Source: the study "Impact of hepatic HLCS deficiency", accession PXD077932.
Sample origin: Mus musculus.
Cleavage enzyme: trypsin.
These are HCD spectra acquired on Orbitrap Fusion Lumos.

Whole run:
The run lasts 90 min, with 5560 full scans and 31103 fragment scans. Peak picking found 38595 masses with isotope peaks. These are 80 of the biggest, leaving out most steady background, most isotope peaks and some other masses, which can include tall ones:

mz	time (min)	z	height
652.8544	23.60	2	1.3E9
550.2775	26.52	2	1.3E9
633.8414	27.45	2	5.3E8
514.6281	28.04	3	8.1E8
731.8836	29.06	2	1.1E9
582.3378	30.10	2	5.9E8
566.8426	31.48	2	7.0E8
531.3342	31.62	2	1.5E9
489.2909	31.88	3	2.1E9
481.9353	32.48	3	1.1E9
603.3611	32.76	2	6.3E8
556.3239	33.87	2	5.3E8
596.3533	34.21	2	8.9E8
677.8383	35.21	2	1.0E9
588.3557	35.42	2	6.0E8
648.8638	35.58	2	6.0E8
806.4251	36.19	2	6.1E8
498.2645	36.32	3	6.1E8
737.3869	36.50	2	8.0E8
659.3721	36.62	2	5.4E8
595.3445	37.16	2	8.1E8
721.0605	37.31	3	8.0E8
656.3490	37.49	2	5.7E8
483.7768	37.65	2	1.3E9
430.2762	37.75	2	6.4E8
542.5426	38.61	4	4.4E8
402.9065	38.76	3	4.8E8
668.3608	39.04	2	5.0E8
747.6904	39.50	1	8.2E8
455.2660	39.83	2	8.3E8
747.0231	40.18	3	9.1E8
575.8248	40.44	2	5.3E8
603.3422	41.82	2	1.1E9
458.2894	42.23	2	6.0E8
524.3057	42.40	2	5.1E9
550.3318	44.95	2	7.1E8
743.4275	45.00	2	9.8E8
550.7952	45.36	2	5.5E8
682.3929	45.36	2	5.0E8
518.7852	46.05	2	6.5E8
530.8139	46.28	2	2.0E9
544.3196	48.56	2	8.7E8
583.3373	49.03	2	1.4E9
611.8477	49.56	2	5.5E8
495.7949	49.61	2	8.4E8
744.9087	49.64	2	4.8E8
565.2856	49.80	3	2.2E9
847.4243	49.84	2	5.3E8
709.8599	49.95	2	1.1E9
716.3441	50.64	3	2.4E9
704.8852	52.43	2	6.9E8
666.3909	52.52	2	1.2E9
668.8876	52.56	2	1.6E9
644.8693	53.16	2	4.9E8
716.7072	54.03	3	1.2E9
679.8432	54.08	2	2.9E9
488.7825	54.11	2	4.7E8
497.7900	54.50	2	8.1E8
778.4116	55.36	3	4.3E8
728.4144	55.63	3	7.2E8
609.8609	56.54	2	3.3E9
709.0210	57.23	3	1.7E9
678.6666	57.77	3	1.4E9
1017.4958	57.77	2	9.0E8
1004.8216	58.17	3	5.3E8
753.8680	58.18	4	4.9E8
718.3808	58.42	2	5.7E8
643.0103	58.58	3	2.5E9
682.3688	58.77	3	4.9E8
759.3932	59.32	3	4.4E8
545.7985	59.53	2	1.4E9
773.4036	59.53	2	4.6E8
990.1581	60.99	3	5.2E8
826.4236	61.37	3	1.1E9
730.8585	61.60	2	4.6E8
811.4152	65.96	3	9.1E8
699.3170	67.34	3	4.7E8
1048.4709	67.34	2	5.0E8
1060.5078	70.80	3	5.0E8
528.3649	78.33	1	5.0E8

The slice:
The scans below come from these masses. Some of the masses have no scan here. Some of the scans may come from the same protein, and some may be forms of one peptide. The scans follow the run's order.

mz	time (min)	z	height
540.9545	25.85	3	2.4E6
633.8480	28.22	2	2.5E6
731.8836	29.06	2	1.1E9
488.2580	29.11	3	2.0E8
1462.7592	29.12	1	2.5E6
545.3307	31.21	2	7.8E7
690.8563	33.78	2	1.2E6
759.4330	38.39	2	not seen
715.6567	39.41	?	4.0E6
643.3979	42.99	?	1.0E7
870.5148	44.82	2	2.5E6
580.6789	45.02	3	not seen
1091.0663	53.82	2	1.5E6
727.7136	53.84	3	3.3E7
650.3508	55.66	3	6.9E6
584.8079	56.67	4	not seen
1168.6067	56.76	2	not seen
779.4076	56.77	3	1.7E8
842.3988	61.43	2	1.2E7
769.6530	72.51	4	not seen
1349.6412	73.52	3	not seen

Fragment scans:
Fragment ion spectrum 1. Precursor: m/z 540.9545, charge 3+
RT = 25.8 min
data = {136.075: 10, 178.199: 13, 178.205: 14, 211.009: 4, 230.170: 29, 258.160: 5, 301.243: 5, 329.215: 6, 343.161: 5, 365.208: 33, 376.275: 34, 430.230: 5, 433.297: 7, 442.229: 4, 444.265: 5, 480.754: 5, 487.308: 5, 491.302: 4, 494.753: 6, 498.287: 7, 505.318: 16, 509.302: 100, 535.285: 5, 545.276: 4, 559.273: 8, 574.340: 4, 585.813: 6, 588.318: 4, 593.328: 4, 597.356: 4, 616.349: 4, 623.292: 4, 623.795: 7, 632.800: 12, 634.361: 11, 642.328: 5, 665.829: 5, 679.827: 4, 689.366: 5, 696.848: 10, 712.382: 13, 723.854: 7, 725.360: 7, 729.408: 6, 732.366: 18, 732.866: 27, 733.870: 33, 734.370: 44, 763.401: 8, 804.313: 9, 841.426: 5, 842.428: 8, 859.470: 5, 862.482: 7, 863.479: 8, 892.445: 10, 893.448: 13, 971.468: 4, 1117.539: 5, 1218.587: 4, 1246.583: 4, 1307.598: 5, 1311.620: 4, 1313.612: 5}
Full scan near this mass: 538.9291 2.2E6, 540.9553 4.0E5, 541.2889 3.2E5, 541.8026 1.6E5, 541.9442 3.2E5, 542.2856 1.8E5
Identified fragments: 376.275 -> y1 | 365.208 -> b4++ | 230.170 -> intact tag | 505.318 -> y2 | 712.382 -> b4-NH3 | 634.361 -> y3 | 892.445 -> y5 | 763.401 -> y4 | 498.287 -> b2-NH3 | 729.408 -> b4 | 258.160 -> b2++ | 487.308 -> y2-H2O | 841.426 -> b5-NH3 | 597.356 -> b3-NH3 | 616.349 -> y3-H2O | 623.292 -> b8++
Putative peptide: [TMT6plex]-ERVDEEEEK[TMT6plex]
ID confidence: confident
Could also be: none

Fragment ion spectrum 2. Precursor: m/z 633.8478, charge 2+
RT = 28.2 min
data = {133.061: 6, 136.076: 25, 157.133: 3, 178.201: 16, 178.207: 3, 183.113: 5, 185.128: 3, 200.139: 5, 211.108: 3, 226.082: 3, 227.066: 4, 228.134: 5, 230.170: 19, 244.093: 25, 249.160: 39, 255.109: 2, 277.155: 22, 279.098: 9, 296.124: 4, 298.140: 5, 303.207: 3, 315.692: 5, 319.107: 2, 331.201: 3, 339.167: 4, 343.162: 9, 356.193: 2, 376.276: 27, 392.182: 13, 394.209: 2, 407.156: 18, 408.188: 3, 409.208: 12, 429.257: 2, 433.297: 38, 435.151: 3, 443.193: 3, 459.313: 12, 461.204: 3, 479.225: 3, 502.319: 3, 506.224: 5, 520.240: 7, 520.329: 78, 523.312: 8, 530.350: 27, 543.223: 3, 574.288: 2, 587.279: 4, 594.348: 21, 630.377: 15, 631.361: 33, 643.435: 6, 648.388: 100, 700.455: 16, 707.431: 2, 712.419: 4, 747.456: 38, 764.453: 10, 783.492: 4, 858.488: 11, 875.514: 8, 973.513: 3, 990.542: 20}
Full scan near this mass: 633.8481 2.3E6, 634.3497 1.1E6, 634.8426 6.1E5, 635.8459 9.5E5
Identified fragments: 648.388 -> y4 | 520.329 -> y3 | 249.160 -> a2 | 747.456 -> y5 | 433.297 -> y2 | 631.361 -> y4-NH3 | 376.276 -> y1 | 244.093 -> internal-DQ | 136.076 -> imm. Y | 277.155 -> b2 | 990.542 -> y7 | 230.170 -> intact tag | 407.156 -> internal-YDQ | 630.377 -> y4-H2O | 392.182 -> b3 | 858.488 -> y6-NH3 | 343.162 -> internal-DQV | 279.098 -> internal-YD | 875.514 -> y6 | 520.240 -> b4 | 315.692 -> y4-H2O++ | 228.134 -> internal-QV | 506.224 -> internal-YDQV | 200.139 -> internal-QV-CO | 502.319 -> y3-H2O | 973.513 -> y7-NH3 | 429.257 -> y6-H2O++ | 356.193 -> internal-QVQ
Putative peptide: IYDQVQSGK[TMT6plex]
ID confidence: confident
Could also be: none

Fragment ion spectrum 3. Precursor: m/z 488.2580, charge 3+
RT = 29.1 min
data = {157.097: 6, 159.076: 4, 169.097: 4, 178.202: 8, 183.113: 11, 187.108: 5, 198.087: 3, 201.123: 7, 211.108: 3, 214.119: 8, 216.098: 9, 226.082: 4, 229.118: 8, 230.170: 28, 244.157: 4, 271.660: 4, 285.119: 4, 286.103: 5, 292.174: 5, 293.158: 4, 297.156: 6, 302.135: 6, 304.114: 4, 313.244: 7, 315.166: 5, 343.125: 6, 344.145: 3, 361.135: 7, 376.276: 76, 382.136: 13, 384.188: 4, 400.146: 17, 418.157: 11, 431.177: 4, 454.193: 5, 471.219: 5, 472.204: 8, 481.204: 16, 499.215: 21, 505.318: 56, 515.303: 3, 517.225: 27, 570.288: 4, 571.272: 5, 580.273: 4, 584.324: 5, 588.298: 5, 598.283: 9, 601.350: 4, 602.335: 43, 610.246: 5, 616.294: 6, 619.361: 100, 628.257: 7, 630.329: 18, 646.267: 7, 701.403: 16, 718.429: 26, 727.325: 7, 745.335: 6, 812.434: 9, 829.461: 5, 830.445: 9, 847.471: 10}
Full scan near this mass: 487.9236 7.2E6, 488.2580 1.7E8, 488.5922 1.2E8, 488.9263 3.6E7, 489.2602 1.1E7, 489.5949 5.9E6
Identified fragments: 619.361 -> y3 | 376.276 -> y1 | 505.318 -> y2 | 602.335 -> y3-NH3 | 230.170 -> intact tag | 517.225 -> b6 | 718.429 -> y4 | 499.215 -> b6-H2O | 701.403 -> y4-NH3 | 847.471 -> y5 | 830.445 -> y5-NH3 | 216.098 -> internal-GGT | 598.283 -> b7-H2O | 229.118 -> internal-VE | 472.204 -> internal-EVNE | 214.119 -> b3 | 727.325 -> b8-H2O | 201.123 -> internal-VE-CO | 361.135 -> internal-GTSD | 745.335 -> b8 | 302.135 -> internal-SDV | 297.156 -> b4-H2O | 157.097 -> b2 | 616.294 -> b7 | 829.461 -> y5-H2O | 588.298 -> a7 | 315.166 -> b4 | 286.103 -> internal-TSD-H2O | 159.076 -> internal-GT | 431.177 -> internal-SDVE | 304.114 -> internal-TSD | 244.157 -> y2-H2O++ | 601.350 -> y3-H2O | 384.188 -> b5-H2O | 344.145 -> internal-DVE | 211.108 -> internal-VE-H2O | 198.087 -> internal-GGT-H2O
Putative peptide: VGGTSDVEVNEK[TMT6plex]
ID confidence: confident
Could also be: none

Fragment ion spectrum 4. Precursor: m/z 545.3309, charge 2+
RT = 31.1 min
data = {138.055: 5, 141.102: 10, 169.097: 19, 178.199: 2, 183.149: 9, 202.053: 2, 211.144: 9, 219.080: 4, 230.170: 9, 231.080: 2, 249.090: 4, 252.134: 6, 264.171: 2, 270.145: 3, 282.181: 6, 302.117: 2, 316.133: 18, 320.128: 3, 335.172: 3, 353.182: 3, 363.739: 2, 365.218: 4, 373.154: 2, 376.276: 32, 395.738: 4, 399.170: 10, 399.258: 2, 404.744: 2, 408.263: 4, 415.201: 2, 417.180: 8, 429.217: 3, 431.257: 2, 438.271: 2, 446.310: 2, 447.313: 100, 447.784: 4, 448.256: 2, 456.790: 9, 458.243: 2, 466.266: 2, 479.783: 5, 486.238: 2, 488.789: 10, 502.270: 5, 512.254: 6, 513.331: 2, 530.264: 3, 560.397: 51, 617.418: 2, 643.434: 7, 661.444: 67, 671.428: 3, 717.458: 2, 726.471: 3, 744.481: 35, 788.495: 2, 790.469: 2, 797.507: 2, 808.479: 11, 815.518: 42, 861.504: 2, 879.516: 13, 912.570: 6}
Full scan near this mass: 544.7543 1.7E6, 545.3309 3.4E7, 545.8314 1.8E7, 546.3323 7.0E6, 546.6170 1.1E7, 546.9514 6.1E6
Identified fragments: 447.313 -> y2 | 661.444 -> y4 | 560.397 -> y3 | 815.518 -> y6-CH4SO | 744.481 -> y5-CH4SO | 376.276 -> y1 | 169.097 -> internal-PA | 316.133 -> internal-PAM[Oxidation] | 879.516 -> y6 | 808.479 -> y5 | 141.102 -> internal-PA-CO | 488.789 -> y7++ | 456.790 -> y7-CH4SO++ | 211.144 -> b2 | 230.170 -> intact tag | 183.149 -> a2 | 417.180 -> internal-PAM[Oxidation]T | 643.434 -> y4-H2O | 912.570 -> y7-CH4SO | 282.181 -> b3 | 512.254 -> b5-H2O | 502.270 -> a5 | 479.783 -> y7-H2O++ | 395.738 -> y5-H2O++ | 219.080 -> internal-AM[Oxidation] | 249.090 -> internal-M[Oxidation]T | 365.218 -> b4-CH4SO | 530.264 -> b5 | 320.128 -> internal-AM[Oxidation]T | 429.217 -> b4 | 302.117 -> internal-AM[Oxidation]T-H2O | 264.171 -> b3-H2O | 466.266 -> b5-CH4SO | 790.469 -> y5-H2O | 431.257 -> y6-H2O++ | 861.504 -> y6-H2O | 513.331 -> precursor-CH4SO++ | 231.080 -> internal-M[Oxidation]T-H2O | 404.744 -> y5++
Putative peptide: IPAM[Oxidation]TIAK[TMT6plex]
ID confidence: confident
Could also be: none

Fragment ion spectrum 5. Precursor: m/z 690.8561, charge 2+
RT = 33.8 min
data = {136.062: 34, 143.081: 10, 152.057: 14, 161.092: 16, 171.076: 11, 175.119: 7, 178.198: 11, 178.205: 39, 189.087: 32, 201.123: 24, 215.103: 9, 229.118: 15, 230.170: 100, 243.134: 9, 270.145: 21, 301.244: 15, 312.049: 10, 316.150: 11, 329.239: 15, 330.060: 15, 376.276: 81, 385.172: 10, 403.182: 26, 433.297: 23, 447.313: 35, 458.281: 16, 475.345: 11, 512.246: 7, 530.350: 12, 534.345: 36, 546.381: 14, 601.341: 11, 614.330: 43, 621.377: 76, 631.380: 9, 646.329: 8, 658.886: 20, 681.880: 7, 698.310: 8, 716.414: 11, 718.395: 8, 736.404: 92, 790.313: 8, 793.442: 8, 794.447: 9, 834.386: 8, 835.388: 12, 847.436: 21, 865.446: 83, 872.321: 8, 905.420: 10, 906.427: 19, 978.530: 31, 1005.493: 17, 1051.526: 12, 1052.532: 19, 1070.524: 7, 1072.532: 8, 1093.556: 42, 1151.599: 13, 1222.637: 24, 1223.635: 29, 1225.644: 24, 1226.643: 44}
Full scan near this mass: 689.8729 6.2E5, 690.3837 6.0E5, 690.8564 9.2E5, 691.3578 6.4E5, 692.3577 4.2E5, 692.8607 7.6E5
Identified fragments: 230.170 -> intact tag | 736.404 -> y5 | 865.446 -> y6 | 376.276 -> y1 | 621.377 -> y4 | 1093.556 -> y8 | 534.345 -> y3 | 447.313 -> y2 | 189.087 -> b2 | 978.530 -> y7 | 403.182 -> b4 | 201.123 -> internal-TV | 847.436 -> y6-H2O | 270.145 -> b3-H2O | 161.092 -> a2 | 229.118 -> internal-DL | 171.076 -> b2-H2O | 316.150 -> internal-TVD | 385.172 -> b4-H2O | 215.103 -> internal-VD | 243.134 -> internal-LE | 718.395 -> y5-H2O
Putative peptide: STVDLEDSSAK[TMT6plex]
ID confidence: confident
Could also be: none

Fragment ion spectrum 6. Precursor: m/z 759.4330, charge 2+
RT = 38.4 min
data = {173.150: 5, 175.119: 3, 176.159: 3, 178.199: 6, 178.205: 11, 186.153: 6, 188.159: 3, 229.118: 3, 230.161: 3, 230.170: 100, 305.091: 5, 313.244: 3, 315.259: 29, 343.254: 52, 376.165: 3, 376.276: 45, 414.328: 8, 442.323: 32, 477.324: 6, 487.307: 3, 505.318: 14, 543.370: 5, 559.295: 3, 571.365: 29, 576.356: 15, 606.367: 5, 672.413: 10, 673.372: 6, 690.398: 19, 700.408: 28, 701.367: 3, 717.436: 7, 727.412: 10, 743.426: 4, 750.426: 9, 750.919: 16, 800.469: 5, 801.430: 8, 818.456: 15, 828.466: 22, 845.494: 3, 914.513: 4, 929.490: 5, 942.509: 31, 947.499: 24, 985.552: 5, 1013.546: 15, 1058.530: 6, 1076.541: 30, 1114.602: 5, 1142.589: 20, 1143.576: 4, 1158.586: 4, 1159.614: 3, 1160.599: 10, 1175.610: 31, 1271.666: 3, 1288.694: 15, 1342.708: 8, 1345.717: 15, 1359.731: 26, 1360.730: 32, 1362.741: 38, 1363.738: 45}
Identified fragments: 230.170 -> intact tag | 343.254 -> b1 | 376.276 -> y1 | 442.323 -> b2 | 1175.610 -> y8 | 942.509 -> b6 | 1076.541 -> y7 | 571.365 -> b3 | 315.259 -> a1 | 700.408 -> b4 | 947.499 -> y6 | 828.466 -> b5 | 1142.589 -> b8 | 690.398 -> y4 | 750.919 -> precursor-NH3++ | 576.356 -> y3 | 818.456 -> y5 | 1013.546 -> b7 | 505.318 -> y2 | 672.413 -> a4 | 750.426 -> precursor-H2O++ | 414.328 -> a2 | 801.430 -> y5-NH3 | 1058.530 -> y7-H2O | 673.372 -> y4-NH3 | 800.469 -> a5 | 543.370 -> a3 | 985.552 -> a7 | 929.490 -> y6-H2O | 914.513 -> a6 | 1158.586 -> y8-NH3 | 487.307 -> y2-H2O | 229.118 -> internal-VE
Putative peptide: [TMT6plex]-LVEEQNAEK[TMT6plex]
ID confidence: confident
Could also be: none

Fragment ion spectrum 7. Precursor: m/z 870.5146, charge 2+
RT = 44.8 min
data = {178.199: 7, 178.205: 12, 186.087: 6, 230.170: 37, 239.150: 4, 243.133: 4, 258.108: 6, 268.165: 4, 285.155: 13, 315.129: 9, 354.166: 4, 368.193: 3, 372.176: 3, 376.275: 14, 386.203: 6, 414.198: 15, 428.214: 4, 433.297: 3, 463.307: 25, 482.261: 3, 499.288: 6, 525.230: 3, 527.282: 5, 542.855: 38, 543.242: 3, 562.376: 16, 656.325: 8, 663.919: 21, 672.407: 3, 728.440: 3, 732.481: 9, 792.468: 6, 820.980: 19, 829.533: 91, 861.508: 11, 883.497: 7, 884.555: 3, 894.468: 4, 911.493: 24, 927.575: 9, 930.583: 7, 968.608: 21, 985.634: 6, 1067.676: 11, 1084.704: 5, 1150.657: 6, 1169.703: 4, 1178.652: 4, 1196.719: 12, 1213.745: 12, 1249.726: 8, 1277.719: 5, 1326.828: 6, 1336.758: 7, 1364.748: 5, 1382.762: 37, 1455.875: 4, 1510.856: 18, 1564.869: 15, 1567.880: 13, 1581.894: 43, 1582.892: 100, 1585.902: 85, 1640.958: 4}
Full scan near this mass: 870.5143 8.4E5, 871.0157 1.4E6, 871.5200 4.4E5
Identified fragments: 829.533 -> y6 | 542.855 -> y8++ | 230.170 -> intact tag | 463.307 -> y2 | 911.493 -> b8 | 968.608 -> y7-NH3 | 663.919 -> y10++ | 820.980 -> y13++ | 562.376 -> y3 | 414.198 -> b4 | 376.275 -> y1 | 285.155 -> b3 | 1213.745 -> y9 | 1196.719 -> y9-NH3 | 861.508 -> precursor-H2O++ | 1067.676 -> y8-NH3 | 732.481 -> y5 | 315.129 -> internal-GQE | 1249.726 -> a12 | 656.325 -> b6 | 1336.758 -> a13 | 883.497 -> a8 | 258.108 -> internal-QE | 792.468 -> y12++ | 1326.828 -> y10 | 985.634 -> y7 | 186.087 -> internal-GQ | 386.203 -> a4 | 499.288 -> a5 | 1150.657 -> a11 | 1084.704 -> y8 | 1364.748 -> b13 | 1277.719 -> b12 | 527.282 -> b5 | 268.165 -> internal-PGI | 428.214 -> internal-GQEI | 1640.958 -> y13 | 894.468 -> b8-NH3 | 243.133 -> internal-EI | 354.166 -> internal-EIE-H2O | 1455.875 -> y11 | 1178.652 -> b11 | 372.176 -> internal-EIE | 728.440 -> y11++
Putative peptide: VGQEIEVRPGIVSK[TMT6plex]
ID confidence: confident
Could also be: none

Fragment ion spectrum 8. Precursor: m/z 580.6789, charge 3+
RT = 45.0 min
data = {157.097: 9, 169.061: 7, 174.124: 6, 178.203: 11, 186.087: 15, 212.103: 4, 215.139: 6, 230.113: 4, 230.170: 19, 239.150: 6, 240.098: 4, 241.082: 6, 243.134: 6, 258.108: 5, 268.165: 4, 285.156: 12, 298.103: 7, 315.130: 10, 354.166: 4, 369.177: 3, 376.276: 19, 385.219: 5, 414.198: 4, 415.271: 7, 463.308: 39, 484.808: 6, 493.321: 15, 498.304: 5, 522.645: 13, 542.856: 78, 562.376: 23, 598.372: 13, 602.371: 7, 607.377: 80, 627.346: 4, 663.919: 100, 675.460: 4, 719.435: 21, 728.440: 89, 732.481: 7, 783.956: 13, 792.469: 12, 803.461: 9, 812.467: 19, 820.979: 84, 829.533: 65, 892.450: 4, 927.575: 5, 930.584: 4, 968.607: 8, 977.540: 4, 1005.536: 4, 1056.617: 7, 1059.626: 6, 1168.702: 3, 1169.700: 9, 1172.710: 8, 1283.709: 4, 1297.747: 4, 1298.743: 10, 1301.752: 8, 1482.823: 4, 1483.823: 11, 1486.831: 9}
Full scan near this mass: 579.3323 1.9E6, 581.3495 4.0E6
Same neutral mass as scan 7, in a different charge state and at about the same time. Shared peaks include that scan's y3, y5, y6, y8++, y10++, y11++, y12++ and y13++.
Identified fragments: 663.919 -> y10++ | 728.440 -> y11++ | 820.979 -> y13++ | 607.377 -> y9++ | 542.856 -> y8++ | 829.533 -> y6 | 463.308 -> y2 | 562.376 -> y3 | 719.435 -> y11-H2O++ | 376.276 -> y1 | 812.467 -> y13-NH3++ | 230.170 -> intact tag | 493.321 -> y7++ | 186.087 -> internal-GQ | 598.372 -> y9-H2O++ | 783.956 -> y12-NH3++ | 285.156 -> b3 | 792.469 -> y12++ | 315.130 -> internal-GQE | 157.097 -> b2 | 968.607 -> y7-NH3 | 732.481 -> y5 | 415.271 -> y6++ | 243.134 -> internal-EI | 484.808 -> y7-NH3++ | 215.139 -> internal-EI-CO | 258.108 -> internal-QE | 385.219 -> internal-EVR | 498.304 -> internal-IEVR | 414.198 -> b4 | 240.098 -> internal-QE-H2O | 268.165 -> internal-PGI | 230.113 -> internal-QE-CO | 675.460 -> y4
Putative peptide: VGQEIEVRPGIVSK[TMT6plex]
ID confidence: confident
Could also be: none

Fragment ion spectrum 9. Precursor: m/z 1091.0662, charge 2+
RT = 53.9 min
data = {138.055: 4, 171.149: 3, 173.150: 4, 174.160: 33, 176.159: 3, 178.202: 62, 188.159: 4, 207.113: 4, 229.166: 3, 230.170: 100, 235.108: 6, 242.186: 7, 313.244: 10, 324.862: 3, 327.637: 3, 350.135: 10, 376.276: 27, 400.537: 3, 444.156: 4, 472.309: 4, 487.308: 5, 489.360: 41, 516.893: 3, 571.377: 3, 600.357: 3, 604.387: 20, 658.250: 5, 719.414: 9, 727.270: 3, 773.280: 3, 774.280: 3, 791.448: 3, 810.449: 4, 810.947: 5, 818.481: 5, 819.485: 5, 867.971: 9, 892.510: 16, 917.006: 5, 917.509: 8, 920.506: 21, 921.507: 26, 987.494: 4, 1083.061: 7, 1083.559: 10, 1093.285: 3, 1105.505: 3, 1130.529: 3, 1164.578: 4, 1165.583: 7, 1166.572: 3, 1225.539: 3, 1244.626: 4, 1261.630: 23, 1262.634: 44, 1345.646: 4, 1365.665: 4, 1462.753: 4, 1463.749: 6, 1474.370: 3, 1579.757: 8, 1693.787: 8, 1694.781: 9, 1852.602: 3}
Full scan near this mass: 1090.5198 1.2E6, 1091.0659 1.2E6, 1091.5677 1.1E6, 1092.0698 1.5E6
Identified fragments: 230.170 -> intact tag | 489.360 -> y2 | 376.276 -> y1 | 1261.630 -> y9 | 920.506 -> b6 | 604.387 -> y3 | 892.510 -> a6 | 350.135 -> b3 | 719.414 -> y4 | 235.108 -> b2 | 658.250 -> internal-PGC[Carbamidomethyl]EVD | 819.485 -> y5 isotope | 818.481 -> y5 | 207.113 -> a2 | 444.156 -> internal-PGC[Carbamidomethyl]E | 1345.646 -> b10-H2O | 1164.578 -> y8 | 571.377 -> internal-VNK[TMT6plex]
Putative peptide: SFDVNK[TMT6plex]PGC[Carbamidomethyl]EVDDLK[TMT6plex]
ID confidence: confident
Could also be: none

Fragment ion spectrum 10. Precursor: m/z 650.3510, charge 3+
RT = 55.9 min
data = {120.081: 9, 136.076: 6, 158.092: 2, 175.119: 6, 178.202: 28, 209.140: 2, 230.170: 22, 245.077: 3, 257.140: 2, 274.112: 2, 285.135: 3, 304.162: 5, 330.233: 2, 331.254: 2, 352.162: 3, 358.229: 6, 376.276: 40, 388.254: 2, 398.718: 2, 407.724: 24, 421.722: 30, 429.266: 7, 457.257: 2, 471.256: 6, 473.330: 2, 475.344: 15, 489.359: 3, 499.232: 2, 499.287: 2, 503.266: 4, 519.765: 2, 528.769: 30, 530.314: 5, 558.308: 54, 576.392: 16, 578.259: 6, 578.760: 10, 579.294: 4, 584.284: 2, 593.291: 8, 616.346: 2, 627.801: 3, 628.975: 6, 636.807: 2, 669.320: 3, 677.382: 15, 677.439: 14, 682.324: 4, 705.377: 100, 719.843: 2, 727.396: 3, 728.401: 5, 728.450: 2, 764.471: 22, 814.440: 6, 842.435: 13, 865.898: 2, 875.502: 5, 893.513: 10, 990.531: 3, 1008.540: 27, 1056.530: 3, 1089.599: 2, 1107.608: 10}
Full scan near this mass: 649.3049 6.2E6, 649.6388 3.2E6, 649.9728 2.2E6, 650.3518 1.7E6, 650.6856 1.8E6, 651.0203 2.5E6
Identified fragments: 705.377 -> b4 | 558.308 -> b3 | 376.276 -> y1 | 421.722 -> b5++ | 528.769 -> b7++ | 1008.540 -> y7 | 230.170 -> intact tag | 764.471 -> y5 | 576.392 -> y3 | 475.344 -> y2 | 677.382 -> a4 | 677.439 -> y4 | 842.435 -> b5 | 1107.608 -> y8 | 893.513 -> y6 | 120.081 -> imm. F | 593.291 -> b8++ | 429.266 -> b2 | 358.229 -> b1 | 471.256 -> b6++ | 814.440 -> a5 | 875.502 -> y6-H2O | 530.314 -> a3 | 1056.530 -> b7 | 627.801 -> b9-H2O++ | 352.162 -> internal-HVD | 990.531 -> y7-H2O | 285.135 -> internal-FH | 245.077 -> internal-DE | 1089.599 -> y8-H2O | 330.233 -> a1 | 636.807 -> b9++ | 584.284 -> b8-H2O++ | 257.140 -> internal-FH-CO | 519.765 -> b7-H2O++ | 499.232 -> internal-FHVD
Putative peptide: [TMT6plex]-QAEFHVDESTTVK[TMT6plex]
ID confidence: confident
Could also be: none

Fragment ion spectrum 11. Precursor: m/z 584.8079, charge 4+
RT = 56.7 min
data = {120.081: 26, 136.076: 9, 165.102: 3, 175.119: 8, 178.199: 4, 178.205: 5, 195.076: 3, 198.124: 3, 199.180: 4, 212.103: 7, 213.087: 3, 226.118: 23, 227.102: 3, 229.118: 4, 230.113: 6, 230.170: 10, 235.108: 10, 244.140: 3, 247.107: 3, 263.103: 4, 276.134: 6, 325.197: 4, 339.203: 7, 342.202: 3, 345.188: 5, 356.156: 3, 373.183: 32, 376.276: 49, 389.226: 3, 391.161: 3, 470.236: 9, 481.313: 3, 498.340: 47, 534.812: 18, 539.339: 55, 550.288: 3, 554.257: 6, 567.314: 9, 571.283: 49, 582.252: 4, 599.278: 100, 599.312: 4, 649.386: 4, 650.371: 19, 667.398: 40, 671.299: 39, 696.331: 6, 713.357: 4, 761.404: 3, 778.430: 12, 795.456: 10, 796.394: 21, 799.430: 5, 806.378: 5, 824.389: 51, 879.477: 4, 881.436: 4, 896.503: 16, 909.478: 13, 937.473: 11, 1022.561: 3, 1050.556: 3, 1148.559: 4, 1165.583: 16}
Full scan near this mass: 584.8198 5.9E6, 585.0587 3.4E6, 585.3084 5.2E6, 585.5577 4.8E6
Identified fragments: 599.278 -> b5 | 539.339 -> y2 | 824.389 -> b7 | 571.283 -> a5 | 376.276 -> y1 | 667.398 -> y3 | 373.183 -> b3 | 120.081 -> imm. F | 226.118 -> internal-PQ | 796.394 -> a7 | 650.371 -> y3-NH3 | 896.503 -> y5 | 1165.583 -> b10 | 909.478 -> a8 | 778.430 -> y4-NH3 | 937.473 -> b8 | 235.108 -> internal-DF-CO | 795.456 -> y4 | 230.170 -> intact tag | 470.236 -> b4 | 567.314 -> internal-PQILD | 136.076 -> imm. Y | 339.203 -> internal-PQI | 212.103 -> internal-QT-H2O | 696.331 -> b6 | 276.134 -> internal-FQ | 230.113 -> internal-QT | 806.378 -> b7-H2O | 345.188 -> a3 | 1148.559 -> b10-NH3 | 229.118 -> internal-LD | 582.252 -> b5-NH3 | 879.477 -> y5-NH3 | 263.103 -> internal-DF | 649.386 -> y3-H2O | 342.202 -> internal-ILD | 244.140 -> b2 | 356.156 -> b3-NH3 | 391.161 -> internal-DFQ | 1022.561 -> a9 | 227.102 -> internal-EP | 1050.556 -> b9 | 198.124 -> internal-PQ-CO
Putative peptide: RSEPEPQILDFQTQQYK[TMT6plex]
ID confidence: confident
Could also be: none

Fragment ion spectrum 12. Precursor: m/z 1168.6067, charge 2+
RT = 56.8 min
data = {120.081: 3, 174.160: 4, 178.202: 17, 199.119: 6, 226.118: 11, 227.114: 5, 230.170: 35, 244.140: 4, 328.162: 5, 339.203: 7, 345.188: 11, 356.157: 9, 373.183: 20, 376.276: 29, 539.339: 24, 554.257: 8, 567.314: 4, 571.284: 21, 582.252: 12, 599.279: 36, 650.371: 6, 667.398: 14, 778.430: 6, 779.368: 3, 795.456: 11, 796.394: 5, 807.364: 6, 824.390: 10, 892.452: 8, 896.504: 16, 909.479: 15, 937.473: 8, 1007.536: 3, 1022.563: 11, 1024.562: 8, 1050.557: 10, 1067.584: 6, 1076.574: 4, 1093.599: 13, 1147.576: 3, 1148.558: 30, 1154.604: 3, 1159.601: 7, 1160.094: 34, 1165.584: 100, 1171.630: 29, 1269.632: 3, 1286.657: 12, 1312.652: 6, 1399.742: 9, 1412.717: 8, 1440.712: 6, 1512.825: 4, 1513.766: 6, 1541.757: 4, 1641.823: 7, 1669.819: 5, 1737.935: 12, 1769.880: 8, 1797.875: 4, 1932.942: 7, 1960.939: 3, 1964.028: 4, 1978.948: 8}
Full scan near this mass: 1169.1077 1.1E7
Same neutral mass as scan 11, at another charge and at about the same time. The peaks in common include that scan's b8, b9, b10, y1, y2, y3, y4 and y5.
Identified fragments: 1165.584 -> b10 | 599.279 -> b5 | 230.170 -> intact tag | 1160.094 -> precursor-NH3++ | 1148.558 -> b10-NH3 | 376.276 -> y1 | 1171.630 -> y7 | 539.339 -> y2 | 571.284 -> a5 | 373.183 -> b3 | 896.504 -> y5 | 909.479 -> a8 | 667.398 -> y3 | 582.252 -> b5-NH3 | 1286.657 -> y8 | 1737.935 -> y12 | 226.118 -> internal-PQ | 795.456 -> y4 | 345.188 -> a3 | 1022.563 -> a9 | 824.390 -> b7 | 1050.557 -> b9 | 1399.742 -> y9 | 356.157 -> b3-NH3 | 1412.717 -> a12 | 937.473 -> b8 | 1024.562 -> y6 | 1769.880 -> a15 | 1932.942 -> a16 | 1159.601 -> precursor-H2O++ | 339.203 -> internal-PQI | 1641.823 -> a14 | 1440.712 -> b12 | 807.364 -> b7-NH3 | 1513.766 -> a13 | 650.371 -> y3-NH3 | 1312.652 -> b11 | 778.430 -> y4-NH3 | 227.114 -> b2-NH3 | 1669.819 -> b14 | 796.394 -> a7 | 567.314 -> internal-PQILD | 1512.825 -> y10 | 1541.757 -> b13 | 1964.028 -> y14 | 244.140 -> b2 | 1797.875 -> b15 | 1269.632 -> y8-NH3 | 120.081 -> imm. F | 1154.604 -> y7-NH3 | 1960.939 -> b16 | 1007.536 -> y6-NH3 | 1147.576 -> b10-H2O
Putative peptide: RSEPEPQILDFQTQQYK[TMT6plex]
ID confidence: confident
Could also be: none

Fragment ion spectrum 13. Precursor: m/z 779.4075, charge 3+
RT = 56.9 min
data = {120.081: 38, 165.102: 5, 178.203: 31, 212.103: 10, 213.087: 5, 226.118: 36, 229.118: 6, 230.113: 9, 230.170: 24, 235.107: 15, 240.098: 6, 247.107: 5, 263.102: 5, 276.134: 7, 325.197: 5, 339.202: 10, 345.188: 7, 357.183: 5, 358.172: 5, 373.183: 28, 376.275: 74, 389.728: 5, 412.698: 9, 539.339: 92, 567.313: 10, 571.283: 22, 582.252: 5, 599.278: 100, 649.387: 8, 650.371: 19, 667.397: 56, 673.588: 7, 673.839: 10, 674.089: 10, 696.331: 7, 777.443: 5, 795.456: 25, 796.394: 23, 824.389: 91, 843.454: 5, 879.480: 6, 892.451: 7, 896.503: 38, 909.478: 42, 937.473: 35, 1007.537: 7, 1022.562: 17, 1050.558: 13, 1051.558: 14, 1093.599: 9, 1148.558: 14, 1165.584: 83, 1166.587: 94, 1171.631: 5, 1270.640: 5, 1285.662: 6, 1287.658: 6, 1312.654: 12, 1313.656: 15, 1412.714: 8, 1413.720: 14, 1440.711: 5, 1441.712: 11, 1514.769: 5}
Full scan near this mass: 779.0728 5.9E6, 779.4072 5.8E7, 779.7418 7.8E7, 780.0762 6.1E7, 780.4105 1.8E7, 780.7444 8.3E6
Same neutral mass as scan 11, in a different charge state and at about the same time. Shared peaks include scan 11's b8, b9, b10, y1, y2, y3, y4 and y5.
Identified fragments: 599.278 -> b5 | 1166.587 -> b10 isotope | 539.339 -> y2 | 824.389 -> b7 | 1165.584 -> b10 | 376.275 -> y1 | 667.397 -> y3 | 909.478 -> a8 | 120.081 -> imm. F | 896.503 -> y5 | 226.118 -> internal-PQ | 937.473 -> b8 | 373.183 -> b3 | 795.456 -> y4 | 230.170 -> intact tag | 796.394 -> a7 | 571.283 -> a5 | 650.371 -> y3-NH3 | 1022.562 -> a9 | 1313.656 -> b11 isotope | 235.107 -> internal-DF-CO | 1413.720 -> a12 isotope | 1148.558 -> b10-NH3 | 1051.558 -> b9 isotope | 1050.558 -> b9 | 1312.654 -> b11 | 212.103 -> internal-QT-H2O | 339.202 -> internal-PQI | 567.313 -> internal-PQILD | 230.113 -> internal-QT | 412.698 -> b7++ | 1412.714 -> a12 | 649.387 -> y3-H2O | 1007.537 -> y6-NH3 | 696.331 -> b6 | 276.134 -> internal-FQ | 345.188 -> a3 | 229.118 -> internal-LD | 879.480 -> y5-NH3 | 1440.711 -> b12 | 582.252 -> b5-NH3 | 263.102 -> internal-DF | 777.443 -> y4-H2O | 1171.631 -> y7 | 358.172 -> internal-QTQ
Putative peptide: RSEPEPQILDFQTQQYK[TMT6plex]
ID confidence: confident
Could also be: none

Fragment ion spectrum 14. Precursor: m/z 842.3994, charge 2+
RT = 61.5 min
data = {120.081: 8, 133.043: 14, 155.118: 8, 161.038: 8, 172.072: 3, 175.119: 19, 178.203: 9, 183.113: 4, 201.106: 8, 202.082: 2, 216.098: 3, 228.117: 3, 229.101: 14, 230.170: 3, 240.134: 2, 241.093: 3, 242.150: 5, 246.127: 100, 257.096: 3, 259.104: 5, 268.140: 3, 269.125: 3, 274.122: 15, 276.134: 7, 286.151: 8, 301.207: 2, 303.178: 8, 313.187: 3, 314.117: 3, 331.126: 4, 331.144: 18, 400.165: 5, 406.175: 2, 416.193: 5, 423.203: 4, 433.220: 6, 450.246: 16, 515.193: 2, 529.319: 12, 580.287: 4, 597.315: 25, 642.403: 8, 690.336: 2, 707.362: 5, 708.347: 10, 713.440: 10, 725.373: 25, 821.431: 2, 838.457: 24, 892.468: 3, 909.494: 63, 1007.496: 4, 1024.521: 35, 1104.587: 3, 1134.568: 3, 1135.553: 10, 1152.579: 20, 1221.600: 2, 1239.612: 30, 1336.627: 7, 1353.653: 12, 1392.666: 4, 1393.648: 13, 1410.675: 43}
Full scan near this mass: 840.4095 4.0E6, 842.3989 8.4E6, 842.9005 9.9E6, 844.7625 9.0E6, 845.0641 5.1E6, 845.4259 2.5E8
Identified fragments: 246.127 -> a2 | 909.494 -> y7 | 1410.675 -> y12 | 1024.521 -> y8 | 1239.612 -> y10 | 725.373 -> y5 | 597.315 -> y4 | 838.457 -> y6 | 1152.579 -> y9 | 175.119 -> y1 | 331.144 -> b3 | 450.246 -> y3 | 274.122 -> b2 | 133.043 -> a1 | 1393.648 -> y12-NH3 | 1353.653 -> y11 | 1135.553 -> y9-NH3 | 708.347 -> y5-NH3 | 303.178 -> y2 | 286.151 -> y2-NH3 | 120.081 -> imm. F | 1336.627 -> y11-NH3 | 276.134 -> internal-QF | 433.220 -> y3-NH3 | 259.104 -> internal-GNS | 242.150 -> internal-LQ | 580.287 -> y4-NH3 | 331.126 -> internal-SQD | 423.203 -> internal-QFF | 1007.496 -> y8-NH3 | 1392.666 -> y12-H2O | 216.098 -> internal-SQ | 892.468 -> y7-NH3 | 313.187 -> internal-ALQ | 1134.568 -> y9-H2O | 241.093 -> internal-GNS-H2O | 172.072 -> internal-GN | 202.082 -> internal-NS | 1221.600 -> y10-H2O | 515.193 -> b5-NH3 | 821.431 -> y6-NH3
Putative peptide: C[Carbamidomethyl]LGNSQDALQFFQR
ID confidence: confident
Could also be: none

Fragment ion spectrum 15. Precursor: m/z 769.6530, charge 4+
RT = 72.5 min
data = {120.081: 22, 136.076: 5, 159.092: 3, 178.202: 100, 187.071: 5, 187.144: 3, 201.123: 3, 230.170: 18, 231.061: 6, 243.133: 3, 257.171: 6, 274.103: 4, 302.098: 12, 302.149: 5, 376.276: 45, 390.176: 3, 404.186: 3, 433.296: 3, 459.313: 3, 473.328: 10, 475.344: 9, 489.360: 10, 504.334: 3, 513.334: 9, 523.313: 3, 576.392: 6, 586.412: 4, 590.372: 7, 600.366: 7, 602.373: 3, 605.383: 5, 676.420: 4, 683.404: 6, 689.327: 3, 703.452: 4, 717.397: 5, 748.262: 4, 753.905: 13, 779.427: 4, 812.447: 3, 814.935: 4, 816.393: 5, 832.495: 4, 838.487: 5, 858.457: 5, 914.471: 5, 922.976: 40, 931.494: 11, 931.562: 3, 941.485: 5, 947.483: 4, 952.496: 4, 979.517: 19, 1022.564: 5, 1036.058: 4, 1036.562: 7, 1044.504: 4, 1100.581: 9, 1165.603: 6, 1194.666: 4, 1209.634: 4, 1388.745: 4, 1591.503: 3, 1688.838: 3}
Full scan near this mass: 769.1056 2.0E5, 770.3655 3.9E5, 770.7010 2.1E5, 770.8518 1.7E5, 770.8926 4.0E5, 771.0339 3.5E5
Identified fragments: 376.276 -> y1 | 922.976 -> b15++ | 979.517 -> b16++ | 230.170 -> intact tag | 931.494 -> b7 | 513.334 -> y2 | 1100.581 -> b18++ | 1036.562 -> b17++ isotope | 600.366 -> y3 | 683.404 -> y4-CH4SO | 257.171 -> y2++ | 941.485 -> y6-CH4SO | 858.457 -> b14++ | 717.397 -> b5 | 779.427 -> b12++ | 814.935 -> b13++ | 1036.058 -> b17++ | 812.447 -> y5-CH4SO
Putative peptide: [TMT6plex]-ESLTGVDVLREEASEILEEM[Oxidation]SHK[TMT6plex]
ID confidence: confident
Could also be: none

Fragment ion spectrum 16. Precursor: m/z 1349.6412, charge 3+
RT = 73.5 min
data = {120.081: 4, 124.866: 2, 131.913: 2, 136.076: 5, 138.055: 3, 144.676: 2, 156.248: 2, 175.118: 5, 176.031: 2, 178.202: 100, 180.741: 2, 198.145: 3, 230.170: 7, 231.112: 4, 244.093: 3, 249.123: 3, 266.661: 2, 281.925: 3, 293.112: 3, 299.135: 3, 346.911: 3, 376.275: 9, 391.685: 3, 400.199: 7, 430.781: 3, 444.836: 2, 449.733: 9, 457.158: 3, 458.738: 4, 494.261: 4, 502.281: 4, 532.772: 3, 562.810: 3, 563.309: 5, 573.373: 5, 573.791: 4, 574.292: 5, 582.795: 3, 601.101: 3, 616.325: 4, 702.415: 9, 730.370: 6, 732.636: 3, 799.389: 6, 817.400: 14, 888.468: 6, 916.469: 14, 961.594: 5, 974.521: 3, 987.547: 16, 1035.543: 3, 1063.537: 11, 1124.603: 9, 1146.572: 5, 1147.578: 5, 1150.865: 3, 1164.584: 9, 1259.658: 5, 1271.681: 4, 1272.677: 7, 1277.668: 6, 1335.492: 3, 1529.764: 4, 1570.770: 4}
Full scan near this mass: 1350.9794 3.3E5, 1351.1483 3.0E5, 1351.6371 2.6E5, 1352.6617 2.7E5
Identified fragments: 987.547 -> y9 | 817.400 -> b6 | 916.469 -> b7 | 1063.537 -> b8 | 702.415 -> y6 | 1164.584 -> b9 | 1124.603 -> y10 | 230.170 -> intact tag | 1272.677 -> y11 isotope | 1277.668 -> b10 | 888.468 -> a7 | 799.389 -> b6-H2O | 730.370 -> b5 | 563.309 -> y10++ isotope | 1146.572 -> b9-H2O | 1147.578 -> b9-H2O isotope | 136.076 -> imm. Y | 1259.658 -> b10-H2O | 573.373 -> y5 | 175.118 -> y1 | 120.081 -> imm. F | 1271.681 -> y11 | 616.325 -> b4 | 502.281 -> b3 | 1529.764 -> y13 | 1035.543 -> a8 | 562.810 -> y10++
Putative peptide: [TMT6plex]-SGQNNSVFTLYELTSGEDTEDEEFHGLDEATLLR at M+1
ID confidence: probable
Could also be: none

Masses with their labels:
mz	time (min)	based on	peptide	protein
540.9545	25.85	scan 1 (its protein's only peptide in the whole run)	[TMT6plex]-ERVDEEEEK[TMT6plex]	R3hcc1 (rests on one peptide)
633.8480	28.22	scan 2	IYDQVQSGK[TMT6plex]	Acox1
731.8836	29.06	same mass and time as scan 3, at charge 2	VGGTSDVEVNEK[TMT6plex]	Hspd1
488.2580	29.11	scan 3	VGGTSDVEVNEK[TMT6plex]	Hspd1
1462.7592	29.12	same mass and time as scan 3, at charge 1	VGGTSDVEVNEK[TMT6plex]	Hspd1
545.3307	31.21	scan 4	IPAM[Oxidation]TIAK[TMT6plex]	Hspd1
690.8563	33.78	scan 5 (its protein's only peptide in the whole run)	STVDLEDSSAK[TMT6plex]	Bod1l (rests on one peptide)
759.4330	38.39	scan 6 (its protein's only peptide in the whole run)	[TMT6plex]-LVEEQNAEK[TMT6plex]	Dnajc21 (rests on one peptide)
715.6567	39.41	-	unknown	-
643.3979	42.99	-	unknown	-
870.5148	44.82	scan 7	VGQEIEVRPGIVSK[TMT6plex]	Eif2s3x (or a close relative)
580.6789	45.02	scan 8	VGQEIEVRPGIVSK[TMT6plex]	Eif2s3x (or a close relative)
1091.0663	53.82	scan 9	SFDVNK[TMT6plex]PGC[Carbamidomethyl]EVDDLK[TMT6plex]	Eif2s3x (or a close relative)
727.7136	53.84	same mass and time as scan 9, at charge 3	SFDVNK[TMT6plex]PGC[Carbamidomethyl]EVDDLK[TMT6plex]	Eif2s3x (or a close relative)
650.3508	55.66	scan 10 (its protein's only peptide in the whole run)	[TMT6plex]-QAEFHVDESTTVK[TMT6plex]	Serpina1e (rests on one peptide)
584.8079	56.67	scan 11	RSEPEPQILDFQTQQYK[TMT6plex]	Acox1
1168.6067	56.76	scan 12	RSEPEPQILDFQTQQYK[TMT6plex]	Acox1
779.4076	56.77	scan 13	RSEPEPQILDFQTQQYK[TMT6plex]	Acox1
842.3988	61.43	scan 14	C[Carbamidomethyl]LGNSQDALQFFQR	Ttc39c
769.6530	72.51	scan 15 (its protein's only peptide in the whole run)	[TMT6plex]-ESLTGVDVLREEASEILEEM[Oxidation]SHK[TMT6plex]	Gnpat (rests on one peptide)
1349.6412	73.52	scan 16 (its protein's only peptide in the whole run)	[TMT6plex]-SGQNNSVFTLYELTSGEDTEDEEFHGLDEATLLR at M+1	Vps25 (rests on one peptide)

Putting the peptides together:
- Scans 2, 11, 12 and 13: 2 peptides of Peroxisomal acyl-coenzyme A oxidase 1 (Acox1, Q9R0H0). These scans cover residues 314-330 and 438-446 of its 661 residues.
- Scans 3 and 4: 2 peptides of 60 kDa heat shock protein, mitochondrial (Hspd1, P63038). These scans cover residues 406-417 and 474-481 of its 573 residues.
- Scans 7, 8 and 9: 2 peptides of Eukaryotic translation initiation factor 2 subunit 3, X-linked (Eif2s3x, Q9Z0N1). These scans cover residues 261-275 and 290-303 of its 472 residues. Each could also come from a close relative.